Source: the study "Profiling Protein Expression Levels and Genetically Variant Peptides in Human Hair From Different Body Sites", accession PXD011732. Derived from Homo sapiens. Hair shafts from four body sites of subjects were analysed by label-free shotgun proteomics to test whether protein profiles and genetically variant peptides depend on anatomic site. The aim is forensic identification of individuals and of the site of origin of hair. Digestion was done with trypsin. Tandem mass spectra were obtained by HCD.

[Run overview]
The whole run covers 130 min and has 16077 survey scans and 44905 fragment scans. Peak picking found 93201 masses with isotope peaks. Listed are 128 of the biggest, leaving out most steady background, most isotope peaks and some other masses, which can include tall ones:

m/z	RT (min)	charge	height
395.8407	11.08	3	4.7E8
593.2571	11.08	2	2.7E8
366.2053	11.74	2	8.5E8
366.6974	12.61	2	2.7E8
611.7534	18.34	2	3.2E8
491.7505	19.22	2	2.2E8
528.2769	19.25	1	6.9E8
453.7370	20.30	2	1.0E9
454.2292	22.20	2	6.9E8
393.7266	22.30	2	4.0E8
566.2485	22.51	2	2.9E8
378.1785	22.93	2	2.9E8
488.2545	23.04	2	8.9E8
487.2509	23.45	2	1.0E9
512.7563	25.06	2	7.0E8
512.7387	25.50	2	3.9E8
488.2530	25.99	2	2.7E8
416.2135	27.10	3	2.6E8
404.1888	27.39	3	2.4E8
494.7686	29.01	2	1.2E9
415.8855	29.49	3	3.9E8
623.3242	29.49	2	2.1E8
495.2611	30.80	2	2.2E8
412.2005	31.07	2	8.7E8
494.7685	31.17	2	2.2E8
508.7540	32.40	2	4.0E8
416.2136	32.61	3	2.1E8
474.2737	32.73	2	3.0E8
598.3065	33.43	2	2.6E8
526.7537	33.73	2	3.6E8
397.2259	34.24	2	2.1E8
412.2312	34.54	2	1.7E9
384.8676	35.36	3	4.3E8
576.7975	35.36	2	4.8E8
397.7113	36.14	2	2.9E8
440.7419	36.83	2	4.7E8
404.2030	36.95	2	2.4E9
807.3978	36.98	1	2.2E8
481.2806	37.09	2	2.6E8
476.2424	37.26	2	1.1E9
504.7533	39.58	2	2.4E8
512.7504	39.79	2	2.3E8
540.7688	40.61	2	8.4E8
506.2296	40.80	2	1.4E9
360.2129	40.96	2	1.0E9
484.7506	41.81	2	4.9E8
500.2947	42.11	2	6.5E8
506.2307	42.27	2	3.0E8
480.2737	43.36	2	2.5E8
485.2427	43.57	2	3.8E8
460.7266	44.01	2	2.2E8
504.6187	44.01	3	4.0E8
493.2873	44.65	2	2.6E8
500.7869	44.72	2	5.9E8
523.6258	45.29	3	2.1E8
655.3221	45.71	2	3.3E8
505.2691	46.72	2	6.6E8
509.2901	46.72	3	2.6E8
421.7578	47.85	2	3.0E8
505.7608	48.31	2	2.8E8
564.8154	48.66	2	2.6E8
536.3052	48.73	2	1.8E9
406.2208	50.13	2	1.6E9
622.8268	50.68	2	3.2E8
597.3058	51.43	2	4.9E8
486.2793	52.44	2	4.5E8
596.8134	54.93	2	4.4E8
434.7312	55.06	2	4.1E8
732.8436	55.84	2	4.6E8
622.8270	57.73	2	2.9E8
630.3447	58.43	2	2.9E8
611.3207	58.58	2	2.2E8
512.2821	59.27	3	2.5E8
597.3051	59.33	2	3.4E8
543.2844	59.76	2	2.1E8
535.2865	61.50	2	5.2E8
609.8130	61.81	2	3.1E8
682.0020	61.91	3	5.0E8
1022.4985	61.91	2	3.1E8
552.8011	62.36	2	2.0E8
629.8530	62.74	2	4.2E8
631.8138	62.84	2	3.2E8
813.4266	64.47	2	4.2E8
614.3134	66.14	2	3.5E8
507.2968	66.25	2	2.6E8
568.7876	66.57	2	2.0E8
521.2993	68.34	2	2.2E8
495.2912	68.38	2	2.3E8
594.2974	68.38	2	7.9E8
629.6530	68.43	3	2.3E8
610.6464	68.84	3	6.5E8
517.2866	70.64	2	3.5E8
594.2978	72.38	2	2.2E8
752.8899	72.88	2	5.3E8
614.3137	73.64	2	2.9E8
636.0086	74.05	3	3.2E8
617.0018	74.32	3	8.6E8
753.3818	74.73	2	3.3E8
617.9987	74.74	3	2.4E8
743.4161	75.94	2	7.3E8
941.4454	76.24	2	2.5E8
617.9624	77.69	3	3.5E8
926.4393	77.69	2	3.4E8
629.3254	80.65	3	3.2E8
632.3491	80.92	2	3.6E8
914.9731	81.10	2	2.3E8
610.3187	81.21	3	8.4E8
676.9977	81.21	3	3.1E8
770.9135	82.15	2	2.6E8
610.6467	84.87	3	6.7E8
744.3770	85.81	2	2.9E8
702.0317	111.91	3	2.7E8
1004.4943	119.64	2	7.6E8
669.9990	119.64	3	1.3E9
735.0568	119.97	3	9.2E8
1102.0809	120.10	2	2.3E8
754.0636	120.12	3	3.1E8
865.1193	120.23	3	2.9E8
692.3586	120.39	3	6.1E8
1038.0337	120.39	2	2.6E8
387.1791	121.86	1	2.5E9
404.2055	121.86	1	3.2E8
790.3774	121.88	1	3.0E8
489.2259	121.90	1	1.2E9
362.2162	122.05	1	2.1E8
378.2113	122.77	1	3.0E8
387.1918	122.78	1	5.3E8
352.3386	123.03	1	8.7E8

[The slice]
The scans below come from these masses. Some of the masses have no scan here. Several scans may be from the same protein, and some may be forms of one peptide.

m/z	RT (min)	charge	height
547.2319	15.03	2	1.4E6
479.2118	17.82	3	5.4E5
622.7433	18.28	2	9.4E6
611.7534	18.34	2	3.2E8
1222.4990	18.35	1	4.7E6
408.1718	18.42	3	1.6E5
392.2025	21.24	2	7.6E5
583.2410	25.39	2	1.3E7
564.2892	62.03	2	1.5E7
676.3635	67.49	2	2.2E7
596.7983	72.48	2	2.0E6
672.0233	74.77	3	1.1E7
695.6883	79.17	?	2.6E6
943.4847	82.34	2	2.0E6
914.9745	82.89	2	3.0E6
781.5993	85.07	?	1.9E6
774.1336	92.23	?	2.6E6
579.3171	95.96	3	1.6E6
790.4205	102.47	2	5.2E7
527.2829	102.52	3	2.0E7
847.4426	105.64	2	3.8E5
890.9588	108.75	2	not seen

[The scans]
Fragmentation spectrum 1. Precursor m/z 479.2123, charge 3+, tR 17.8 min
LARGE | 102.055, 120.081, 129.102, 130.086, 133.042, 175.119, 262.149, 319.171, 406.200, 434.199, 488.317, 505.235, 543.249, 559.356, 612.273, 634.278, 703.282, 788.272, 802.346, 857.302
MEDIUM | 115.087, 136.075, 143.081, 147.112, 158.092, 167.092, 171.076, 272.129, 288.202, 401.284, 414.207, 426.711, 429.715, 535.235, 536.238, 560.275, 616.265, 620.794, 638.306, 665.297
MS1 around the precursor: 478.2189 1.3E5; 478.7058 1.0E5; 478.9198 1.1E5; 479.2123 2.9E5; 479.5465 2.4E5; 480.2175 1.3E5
Best match: [+57.0215]-REAEC[+57.0215]VEADSGR
Reliability: likely
Also possible: RE[+57.0215]AEC[+57.0215]VEADSGR, unlikely
Too few site-determining ions to place the modification firmly.
Protein: Keratin, type II cuticular Hb6 (KRT86, O43790) (or a close relative), if the peptide is right
Fragment ions (first sequence): 102.055 = E immonium, 133.042 = C(cam) immonium, 158.092 = y1-NH3, 175.119 = y1, 272.129 = b4++, 319.171 = y3, 414.207 = b3, 434.199 = y4, 505.235 = y5, 543.249 = b4, 616.265 = y6-H2O, 634.278 = y6, 703.282 = b5, 802.346 = b6

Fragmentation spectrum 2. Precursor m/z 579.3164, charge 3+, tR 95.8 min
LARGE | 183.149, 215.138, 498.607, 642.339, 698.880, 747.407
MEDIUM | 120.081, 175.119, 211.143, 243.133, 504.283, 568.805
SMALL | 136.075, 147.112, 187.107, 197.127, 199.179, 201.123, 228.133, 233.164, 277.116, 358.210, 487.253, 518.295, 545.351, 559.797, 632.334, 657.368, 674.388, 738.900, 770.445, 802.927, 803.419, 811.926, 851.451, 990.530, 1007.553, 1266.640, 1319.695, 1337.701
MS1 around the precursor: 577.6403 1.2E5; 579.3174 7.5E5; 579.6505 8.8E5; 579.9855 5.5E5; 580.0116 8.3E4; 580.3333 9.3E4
Best match: LEPLFEGYIETLRR
Reliability: confident
Protein: Keratin, type II cuticular Hb6 (KRT86, O43790) (or a close relative)
Fragment ions: 120.081 = F immonium, 136.075 = Y immonium, 175.119 = y1, 183.149 = internal PL-CO, 211.143 = internal PL, 215.138 = a2, 243.133 = b2, 277.116 = internal FE, 358.210 = internal PLF, 487.253 = internal EPLF, 498.607 = y12+++, 504.283 = y8++, 545.351 = y4, 559.797 = y9-H2O++, 568.805 = y9++, 642.339 = y10++, 657.368 = y5-NH3, 674.388 = y5, 698.880 = y11++, 738.900 = y12-NH3++, 747.407 = y12++, 770.445 = y6-NH3, 802.927 = y13-H2O++, 803.419 = y13-NH3++, 811.926 = y13++, 990.530 = y8-NH3, 1007.553 = y8, 1266.640 = y10-NH3

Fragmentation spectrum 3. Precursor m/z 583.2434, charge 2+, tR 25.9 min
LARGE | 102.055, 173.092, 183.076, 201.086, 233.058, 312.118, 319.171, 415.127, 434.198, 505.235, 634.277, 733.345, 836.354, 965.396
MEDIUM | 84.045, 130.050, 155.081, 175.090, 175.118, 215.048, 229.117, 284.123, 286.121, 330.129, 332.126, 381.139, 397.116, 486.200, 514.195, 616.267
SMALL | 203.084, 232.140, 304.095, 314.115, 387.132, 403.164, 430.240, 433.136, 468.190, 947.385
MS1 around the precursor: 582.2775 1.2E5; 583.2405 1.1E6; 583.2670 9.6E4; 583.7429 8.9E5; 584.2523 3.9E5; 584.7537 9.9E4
Best match: EAECVEADSGR
Reliability: confident
Protein: Keratin, type II cuticular Hb6 (KRT86, O43790) (or a close relative)
Fragment ions: 84.045 = E-H2O immonium, 102.055 = a1, 173.092 = a2, 175.090 = internal CV-CO, 175.118 = y1, 183.076 = b2-H2O, 201.086 = b2, 203.084 = internal CV, 215.048 = internal EC-H2O, 229.117 = internal VE, 232.140 = y2, 233.058 = internal EC, 304.095 = internal AEC, 312.118 = b3-H2O, 314.115 = internal ECV-H2O, 319.171 = y3, 330.129 = b3, 332.126 = internal ECV, 403.164 = internal AECV, 415.127 = b4-H2O, 433.136 = b4, 434.198 = y4, 505.235 = y5, 514.195 = b5-H2O, 616.267 = y6-H2O, 634.277 = y6, 733.345 = y7, 836.354 = y8, 947.385 = y9-H2O, 965.396 = y9

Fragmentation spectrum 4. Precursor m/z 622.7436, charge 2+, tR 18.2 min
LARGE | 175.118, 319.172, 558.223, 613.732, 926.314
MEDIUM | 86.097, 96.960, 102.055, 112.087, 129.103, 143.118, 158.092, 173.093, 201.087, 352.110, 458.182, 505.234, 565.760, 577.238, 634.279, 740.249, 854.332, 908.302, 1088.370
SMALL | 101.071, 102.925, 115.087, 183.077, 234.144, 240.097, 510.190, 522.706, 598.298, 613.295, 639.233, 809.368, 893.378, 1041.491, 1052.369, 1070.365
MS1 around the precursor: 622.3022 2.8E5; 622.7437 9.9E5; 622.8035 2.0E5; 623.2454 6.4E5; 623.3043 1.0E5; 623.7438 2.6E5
Compared with scan 3, this peptide measures about 79.00 Da heavier. The peaks in common include scan 3's b2, y1, y3, y5 and y6.
Best match: EAEC[+57.0215]VEADSGR with a sodium ion in place of a proton (+21.982 Da) (unlocalised)
Reliability: probable
Protein: Keratin, type II cuticular Hb6 (KRT86, O43790) (or a close relative)
Fragment ions: 102.055 = a1, 112.087 = R-NH3 immonium, 158.092 = y1-NH3, 173.093 = a2, 175.118 = y1, 183.077 = b2-H2O, 201.087 = b2, 319.172 = y3, 352.110 = b3, 505.234 = y5, 522.706 = y9++, 558.223 = y10++, 613.732 = prec-H2O++, 634.279 = y6, 740.249 = b6, 893.378 = y8, 908.302 = b8-H2O, 926.314 = b8, 1052.369 = b10-H2O, 1070.365 = b10

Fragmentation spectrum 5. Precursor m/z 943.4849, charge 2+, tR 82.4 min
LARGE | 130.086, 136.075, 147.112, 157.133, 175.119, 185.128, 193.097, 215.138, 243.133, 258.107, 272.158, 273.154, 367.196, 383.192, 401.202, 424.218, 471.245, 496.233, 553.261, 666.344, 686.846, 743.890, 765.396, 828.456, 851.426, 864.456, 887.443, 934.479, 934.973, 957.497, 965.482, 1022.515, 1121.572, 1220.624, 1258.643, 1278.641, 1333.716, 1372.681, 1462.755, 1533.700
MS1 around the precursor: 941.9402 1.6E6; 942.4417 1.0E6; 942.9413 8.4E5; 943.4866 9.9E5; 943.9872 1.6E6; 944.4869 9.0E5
Best match: none found

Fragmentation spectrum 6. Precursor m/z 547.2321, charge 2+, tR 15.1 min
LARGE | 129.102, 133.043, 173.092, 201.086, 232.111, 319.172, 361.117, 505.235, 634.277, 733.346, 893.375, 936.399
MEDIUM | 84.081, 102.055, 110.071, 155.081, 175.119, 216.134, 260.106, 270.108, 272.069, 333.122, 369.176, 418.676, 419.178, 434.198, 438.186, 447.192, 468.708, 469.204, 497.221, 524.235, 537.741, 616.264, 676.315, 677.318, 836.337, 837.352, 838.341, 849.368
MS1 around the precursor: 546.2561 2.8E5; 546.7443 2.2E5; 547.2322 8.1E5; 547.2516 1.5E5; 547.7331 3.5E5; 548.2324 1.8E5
Relative to scan 3, the neutral mass is about 72.02 Da lighter. Shared peaks include scan 3's y1, y3, y4, y5, y6 and y7. Moved by the same mass: scan 3's b4 to 361.117 (b3 here), y9 to 893.375 (y8 here).
Best match: AEC[+57.0215]VEADSGR
Reliability: confident
Protein: Keratin, type II cuticular Hb6 (KRT86, O43790) (or a close relative)
Fragment ions: 102.055 = E immonium, 133.043 = C(cam) immonium, 173.092 = a2, 175.119 = y1, 201.086 = b2, 232.111 = internal C[+57.0215]V-CO, 260.106 = internal C[+57.0215]V, 319.172 = y3, 333.122 = a3, 361.117 = b3, 434.198 = y4, 438.186 = y8-H2O++, 447.192 = y8++, 505.235 = y5, 616.264 = y6-H2O, 634.277 = y6, 733.346 = y7, 893.375 = y8

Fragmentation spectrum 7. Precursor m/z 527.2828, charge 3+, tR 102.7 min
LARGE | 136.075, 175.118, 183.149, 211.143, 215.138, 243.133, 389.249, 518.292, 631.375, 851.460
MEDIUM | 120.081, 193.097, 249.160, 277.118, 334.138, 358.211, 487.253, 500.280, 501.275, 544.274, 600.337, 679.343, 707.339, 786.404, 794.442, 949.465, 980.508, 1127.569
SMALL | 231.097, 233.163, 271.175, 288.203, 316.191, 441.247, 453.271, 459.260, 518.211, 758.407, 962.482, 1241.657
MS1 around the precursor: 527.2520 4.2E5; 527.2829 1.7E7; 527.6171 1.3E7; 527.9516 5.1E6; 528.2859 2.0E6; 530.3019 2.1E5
Against scan 2, the neutral mass is about 156.10 Da lighter. The peaks in common include scan 2's b2 and y1. Moved by the same mass: that scan's y4 to 389.249 (y3 here), y5 to 518.292 (y4 here), y8 to 851.460 (y7 here).
Best match: LEPLFEGYIETLR
Reliability: confident
Protein: Keratin, type II cuticular Hb6 (KRT86, O43790) (or a close relative)
Fragment ions: 120.081 = F immonium, 136.075 = Y immonium, 175.118 = y1, 183.149 = internal PL-CO, 211.143 = internal PL, 215.138 = a2, 231.097 = internal ET, 243.133 = b2, 271.175 = y2-NH3, 277.118 = internal FE, 288.203 = y2, 316.191 = y5++, 334.138 = internal FEG, 358.211 = internal PLF, 389.249 = y3, 453.271 = b4, 487.253 = internal EPLF, 500.280 = y4-H2O, 518.292 = y4, 544.274 = internal PLFEG, 600.337 = b5, 631.375 = y5, 707.339 = internal PLFEGY, 758.407 = a7, 786.404 = b7, 794.442 = y6, 851.460 = y7, 949.465 = b8, 980.508 = y8, 1127.569 = y9

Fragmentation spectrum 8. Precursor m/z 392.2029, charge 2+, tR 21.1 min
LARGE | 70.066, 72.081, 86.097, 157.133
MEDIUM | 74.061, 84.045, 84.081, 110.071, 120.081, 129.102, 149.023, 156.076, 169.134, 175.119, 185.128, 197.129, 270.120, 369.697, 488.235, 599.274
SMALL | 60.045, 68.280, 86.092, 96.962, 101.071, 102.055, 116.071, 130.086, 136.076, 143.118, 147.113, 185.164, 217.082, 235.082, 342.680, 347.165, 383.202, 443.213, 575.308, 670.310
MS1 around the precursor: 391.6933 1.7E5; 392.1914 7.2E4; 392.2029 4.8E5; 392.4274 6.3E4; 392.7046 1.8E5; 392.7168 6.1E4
Best match: LASELNH
Reliability: probable
Protein: Keratin, type II cuticular Hb6 (KRT86, O43790) (or a close relative)
Fragment ions: 60.045 = S immonium, 84.045 = E-H2O immonium, 86.097 = L/I immonium, 102.055 = E immonium, 110.071 = H immonium, 156.076 = y1, 157.133 = a2, 185.128 = b2, 217.082 = internal SE, 270.120 = y2, 383.202 = y3, 599.274 = y5, 670.310 = y6

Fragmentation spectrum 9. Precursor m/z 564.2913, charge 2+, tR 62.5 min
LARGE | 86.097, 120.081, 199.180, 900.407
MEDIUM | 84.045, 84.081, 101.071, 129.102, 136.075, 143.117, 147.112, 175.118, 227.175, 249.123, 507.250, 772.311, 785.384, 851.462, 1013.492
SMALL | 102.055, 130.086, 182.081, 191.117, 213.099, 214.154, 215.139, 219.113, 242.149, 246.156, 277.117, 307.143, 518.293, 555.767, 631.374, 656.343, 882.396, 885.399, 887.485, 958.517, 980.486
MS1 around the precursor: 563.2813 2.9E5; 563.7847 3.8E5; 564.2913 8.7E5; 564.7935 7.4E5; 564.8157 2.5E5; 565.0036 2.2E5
Compared with scan 7, the neutral mass is about 452.26 Da lighter. Shared peaks include scan 7's y1, y4, y5, y7 and y8.
Best match: FEGYIETLR
Reliability: possible
Protein: Keratin, type II cuticular Hb6 (KRT86, O43790) (or a close relative), if the peptide is right
Fragment ions: 84.045 = E-H2O immonium, 86.097 = L/I immonium, 102.055 = E immonium, 120.081 = F immonium, 136.075 = Y immonium, 175.118 = y1, 215.139 = internal TL, 249.123 = a2, 277.117 = b2, 518.293 = y4, 555.767 = prec-NH3++, 631.374 = y5, 851.462 = y7, 980.486 = y8

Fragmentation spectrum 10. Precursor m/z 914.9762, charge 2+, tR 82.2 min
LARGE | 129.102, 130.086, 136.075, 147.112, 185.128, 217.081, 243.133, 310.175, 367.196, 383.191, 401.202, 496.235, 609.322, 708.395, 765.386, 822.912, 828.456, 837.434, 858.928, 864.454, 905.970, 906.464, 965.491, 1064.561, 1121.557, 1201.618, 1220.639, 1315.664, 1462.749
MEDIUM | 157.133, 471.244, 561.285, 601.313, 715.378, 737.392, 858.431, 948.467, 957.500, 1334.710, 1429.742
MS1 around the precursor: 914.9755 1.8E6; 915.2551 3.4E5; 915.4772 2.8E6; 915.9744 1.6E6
Compared with scan 8, the neutral mass is about 1045.55 Da heavier. Recurring here: that scan's b2. Shifted by that mass: scan 8's y1 to 1201.618 (y10 here), y2 to 1315.664 (y11 here).
Best match: LASELNHVQEVLEGYK
Reliability: confident
Protein: Keratin, type II cuticular Hb6 (KRT86, O43790) (or a close relative)
Fragment ions: 129.102 = y1-H2O, 130.086 = y1-NH3, 136.075 = Y immonium, 147.112 = y1, 157.133 = a2, 185.128 = b2, 217.081 = internal SE, 243.133 = internal EL, 310.175 = y2, 367.196 = y3, 383.191 = b4-H2O, 401.202 = b4, 471.244 = internal EVLE, 496.235 = y4, 561.285 = b10++, 601.313 = y10++, 609.322 = y5, 708.395 = y6, 737.392 = a7, 765.386 = b7, 822.912 = y14++, 837.434 = y7, 858.431 = y15++, 858.928 = y15++ 13C, 864.454 = b8, 905.970 = prec-H2O++, 906.464 = prec-NH3++, 948.467 = y8-NH3, 965.491 = y8, 1064.561 = y9, 1121.557 = b10, 1201.618 = y10, 1315.664 = y11, 1462.749 = b13

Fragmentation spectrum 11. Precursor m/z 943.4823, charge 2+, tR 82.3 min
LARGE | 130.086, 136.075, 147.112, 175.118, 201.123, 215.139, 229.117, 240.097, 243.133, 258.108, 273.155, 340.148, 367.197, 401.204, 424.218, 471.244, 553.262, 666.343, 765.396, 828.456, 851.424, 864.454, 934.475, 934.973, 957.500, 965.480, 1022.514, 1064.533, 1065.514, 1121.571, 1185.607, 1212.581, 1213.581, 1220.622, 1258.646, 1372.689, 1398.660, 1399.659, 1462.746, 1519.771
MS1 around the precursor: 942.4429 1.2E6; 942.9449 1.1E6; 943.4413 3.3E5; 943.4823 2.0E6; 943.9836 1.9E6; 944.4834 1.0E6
Best match: not identified

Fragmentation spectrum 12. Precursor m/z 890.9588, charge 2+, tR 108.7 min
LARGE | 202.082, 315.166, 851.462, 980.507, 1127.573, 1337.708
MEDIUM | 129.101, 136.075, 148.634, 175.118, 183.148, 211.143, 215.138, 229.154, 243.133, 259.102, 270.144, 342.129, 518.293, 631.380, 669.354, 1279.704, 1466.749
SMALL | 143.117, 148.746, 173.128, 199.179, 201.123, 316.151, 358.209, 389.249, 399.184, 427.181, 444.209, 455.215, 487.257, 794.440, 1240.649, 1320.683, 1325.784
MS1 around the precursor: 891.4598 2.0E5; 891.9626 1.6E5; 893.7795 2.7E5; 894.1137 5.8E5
Relative to scan 7, the neutral mass is about 201.08 Da heavier. Shared peaks include scan 7's y1, y3, y4, y5, y6, y7, y8 and y9. Shifted by that mass: that scan's b2 to 444.209 (b4 here).
Best match: SNLEPLFEGYIETLR
Reliability: confident
Protein: Keratin, type II cuticular Hb6 (KRT86, O43790) (or a close relative)
Fragment ions: 136.075 = Y immonium, 175.118 = y1, 183.148 = internal PL-CO, 202.082 = b2, 211.143 = internal PL, 215.138 = internal TL, 243.133 = internal LE, 315.166 = b3, 358.209 = internal PLF, 389.249 = y3, 427.181 = b4-NH3, 444.209 = b4, 487.257 = internal EPLF, 518.293 = y4, 631.380 = y5, 669.354 = y11++, 794.440 = y6, 851.462 = y7, 980.507 = y8, 1127.573 = y9, 1240.649 = y10, 1320.683 = y11-NH3, 1337.708 = y11, 1466.749 = y12

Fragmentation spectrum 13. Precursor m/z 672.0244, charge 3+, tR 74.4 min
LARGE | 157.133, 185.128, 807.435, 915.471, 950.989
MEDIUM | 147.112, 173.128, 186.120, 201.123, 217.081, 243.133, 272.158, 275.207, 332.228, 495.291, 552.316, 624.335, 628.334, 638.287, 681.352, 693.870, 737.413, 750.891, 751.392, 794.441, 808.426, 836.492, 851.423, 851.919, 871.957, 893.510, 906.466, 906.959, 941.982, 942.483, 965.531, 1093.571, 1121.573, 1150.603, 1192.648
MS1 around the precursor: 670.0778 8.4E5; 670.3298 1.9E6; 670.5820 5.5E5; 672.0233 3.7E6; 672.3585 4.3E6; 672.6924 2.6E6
Compared with scan 10, this peptide measures about 185.11 Da heavier. Shared peaks include scan 10's b2 and y1. Shifted by that mass, divided by the ion's charge: that scan's y2 to 495.291 (y4 here), y10++ to 693.870 (y11++ here), y14++ to 915.471 (y15++ here), y15++ to 950.989 (y16++ here).
Best match: LASELNH[+57.0215]VQEVLEGYKK
Reliability: likely
Protein: Keratin, type II cuticular Hb6 (KRT86, O43790) (or a close relative), if the peptide is right
Fragment ions: 147.112 = y1, 157.133 = a2, 185.128 = b2, 217.081 = internal SE, 243.133 = internal EL, 272.158 = b3, 275.207 = y2, 495.291 = y4, 624.335 = y5, 628.334 = b6, 693.870 = y11++, 737.413 = y6, 750.891 = y12++, 751.392 = b13-H2O++, 807.435 = y13++, 836.492 = y7, 871.957 = y14++, 906.466 = y15-H2O++, 906.959 = y15-NH3++, 915.471 = y15++, 941.982 = y16-H2O++, 942.483 = y16-NH3++, 950.989 = y16++, 965.531 = y8, 1192.648 = y10

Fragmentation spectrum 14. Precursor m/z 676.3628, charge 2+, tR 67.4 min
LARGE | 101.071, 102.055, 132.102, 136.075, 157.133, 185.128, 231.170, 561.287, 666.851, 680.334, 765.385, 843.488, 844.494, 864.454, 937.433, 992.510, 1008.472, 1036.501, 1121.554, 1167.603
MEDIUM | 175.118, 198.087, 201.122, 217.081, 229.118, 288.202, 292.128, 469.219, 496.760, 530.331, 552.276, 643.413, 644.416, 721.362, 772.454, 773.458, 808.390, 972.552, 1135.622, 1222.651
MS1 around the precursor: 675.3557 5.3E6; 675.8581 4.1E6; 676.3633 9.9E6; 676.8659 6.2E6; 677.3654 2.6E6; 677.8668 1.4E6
Compared with scan 10, the neutral mass is about 477.23 Da lighter. The peaks in common include that scan's b2, b7, b8, b10 and b10++. Moved by the same mass: that scan's y6 to 231.170 (y2 here).
Best match: LASELNHVQEVL
Reliability: confident
Protein: Keratin, type II cuticular Hb6 (KRT86, O43790) (or a close relative)
Fragment ions: 101.071 = Q immonium, 102.055 = E immonium, 132.102 = y1, 157.133 = a2, 185.128 = b2, 201.122 = internal EV-CO, 217.081 = internal SE, 229.118 = internal EV, 231.170 = y2, 496.760 = b9++, 552.276 = b10-H2O++, 561.287 = b10++, 765.385 = b7, 864.454 = b8, 992.510 = b9, 1121.554 = b10, 1167.603 = y10

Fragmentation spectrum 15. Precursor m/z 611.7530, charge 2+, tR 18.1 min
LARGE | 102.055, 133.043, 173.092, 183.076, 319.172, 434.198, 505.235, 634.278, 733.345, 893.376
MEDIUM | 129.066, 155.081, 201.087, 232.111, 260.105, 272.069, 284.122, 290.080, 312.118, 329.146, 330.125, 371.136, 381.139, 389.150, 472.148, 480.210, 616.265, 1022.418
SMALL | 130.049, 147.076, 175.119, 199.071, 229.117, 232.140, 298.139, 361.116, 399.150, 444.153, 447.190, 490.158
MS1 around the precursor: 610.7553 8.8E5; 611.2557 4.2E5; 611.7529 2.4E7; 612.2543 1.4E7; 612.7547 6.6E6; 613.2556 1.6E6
Compared with scan 3, the neutral mass is about 57.02 Da heavier. Shared peaks include that scan's b3, y1, y2, y3, y4, y5, y6 and y7. Shifted by that mass: that scan's b4 to 490.158, y8 to 893.376, y9 to 1022.418.
Best match: EAEC[+57.0215]VEADSGR
Reliability: confident
Protein: Keratin, type II cuticular Hb6 (KRT86, O43790) (or a close relative)
Fragment ions: 102.055 = a1, 133.043 = C(cam) immonium, 173.092 = a2, 175.119 = y1, 183.076 = b2-H2O, 201.087 = b2, 229.117 = internal VE, 232.111 = internal C[+57.0215]V-CO, 232.140 = y2, 260.105 = internal C[+57.0215]V, 272.069 = internal EC[+57.0215]-H2O, 290.080 = internal EC[+57.0215], 312.118 = b3-H2O, 319.172 = y3, 330.125 = b3, 361.116 = internal AEC[+57.0215], 371.136 = internal EC[+57.0215]V-H2O, 389.150 = internal EC[+57.0215]V, 434.198 = y4, 447.190 = y8++, 472.148 = b4-H2O, 490.158 = b4, 505.235 = y5, 616.265 = y6-H2O, 634.278 = y6, 733.345 = y7, 893.376 = y8, 1022.418 = y9

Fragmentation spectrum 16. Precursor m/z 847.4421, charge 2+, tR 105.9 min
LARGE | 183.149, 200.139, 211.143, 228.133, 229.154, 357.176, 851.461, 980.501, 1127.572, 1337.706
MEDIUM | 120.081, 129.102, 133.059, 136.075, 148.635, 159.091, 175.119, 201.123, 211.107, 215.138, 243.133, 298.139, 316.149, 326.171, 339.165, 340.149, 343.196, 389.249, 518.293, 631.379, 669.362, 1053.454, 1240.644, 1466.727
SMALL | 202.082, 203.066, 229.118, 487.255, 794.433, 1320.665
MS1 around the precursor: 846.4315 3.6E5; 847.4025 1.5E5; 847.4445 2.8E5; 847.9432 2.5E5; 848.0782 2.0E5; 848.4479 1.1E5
Against scan 12, this peptide measures about 87.03 Da lighter. The peaks in common include that scan's y6, y7, y8, y9, y10, y11, y11++ and y12. Moved by the same mass: scan 12's b3 to 228.133 (b2 here), b4 to 357.176 (b3 here).
Best match: NLEPLFEGYIETLR
Reliability: confident
Protein: Keratin, type II cuticular Hb6 (KRT86, O43790) (or a close relative)
Fragment ions: 120.081 = F immonium, 136.075 = Y immonium, 175.119 = y1, 183.149 = internal PL-CO, 200.139 = a2, 211.107 = b2-NH3, 211.143 = internal PL, 215.138 = internal TL, 228.133 = b2, 243.133 = internal LE, 339.165 = b3-H2O, 340.149 = b3-NH3, 357.176 = b3, 389.249 = y3, 487.255 = internal EPLF, 518.293 = y4, 631.379 = y5, 669.362 = y11++, 794.433 = y6, 851.461 = y7, 980.501 = y8, 1127.572 = y9, 1240.644 = y10, 1320.665 = y11-NH3, 1337.706 = y11, 1466.727 = y12

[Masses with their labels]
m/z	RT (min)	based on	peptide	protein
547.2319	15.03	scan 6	AEC[+57.0215]VEADSGR	KRT86 (or a close relative)
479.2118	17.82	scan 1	[+57.0215]-REAEC[+57.0215]VEADSGR (uncertain)	KRT86 (or a close relative), if the peptide is right
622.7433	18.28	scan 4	EAEC[+57.0215]VEADSGR and a sodium ion in place of a proton (+21.982 Da), position not fixed by the fragments	KRT86 (or a close relative)
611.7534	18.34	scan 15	EAEC[+57.0215]VEADSGR	KRT86 (or a close relative)
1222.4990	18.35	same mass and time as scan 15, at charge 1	EAEC[+57.0215]VEADSGR	KRT86 (or a close relative)
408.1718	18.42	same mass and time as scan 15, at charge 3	EAEC[+57.0215]VEADSGR	KRT86 (or a close relative)
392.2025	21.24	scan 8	LASELNH	KRT86 (or a close relative)
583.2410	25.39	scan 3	EAECVEADSGR	KRT86 (or a close relative)
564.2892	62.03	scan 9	FEGYIETLR (uncertain)	KRT86 (or a close relative), if the peptide is right
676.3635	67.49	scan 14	LASELNHVQEVL	KRT86 (or a close relative)
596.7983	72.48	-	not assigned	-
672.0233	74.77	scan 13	LASELNH[+57.0215]VQEVLEGYKK (uncertain)	KRT86 (or a close relative), if the peptide is right
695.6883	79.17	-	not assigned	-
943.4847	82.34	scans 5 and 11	not assigned	-
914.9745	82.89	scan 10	LASELNHVQEVLEGYK	KRT86 (or a close relative)
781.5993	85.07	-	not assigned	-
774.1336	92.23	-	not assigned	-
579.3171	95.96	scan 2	LEPLFEGYIETLRR	KRT86 (or a close relative)
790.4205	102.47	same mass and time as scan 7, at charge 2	LEPLFEGYIETLR	KRT86 (or a close relative)
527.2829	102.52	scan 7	LEPLFEGYIETLR	KRT86 (or a close relative)
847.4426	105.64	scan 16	NLEPLFEGYIETLR	KRT86 (or a close relative)
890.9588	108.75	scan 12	SNLEPLFEGYIETLR	KRT86 (or a close relative)

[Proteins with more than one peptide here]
- Scans 2, 3, 4, 6, 7, 8, 10, 12, 14, 15 and 16: 9 peptides of Keratin, type II cuticular Hb6 (KRT86, O43790). These scans cover residues 149-191 of its 486 residues. Each could also come from a close relative. Scans 1, 9 and 13 may belong here too.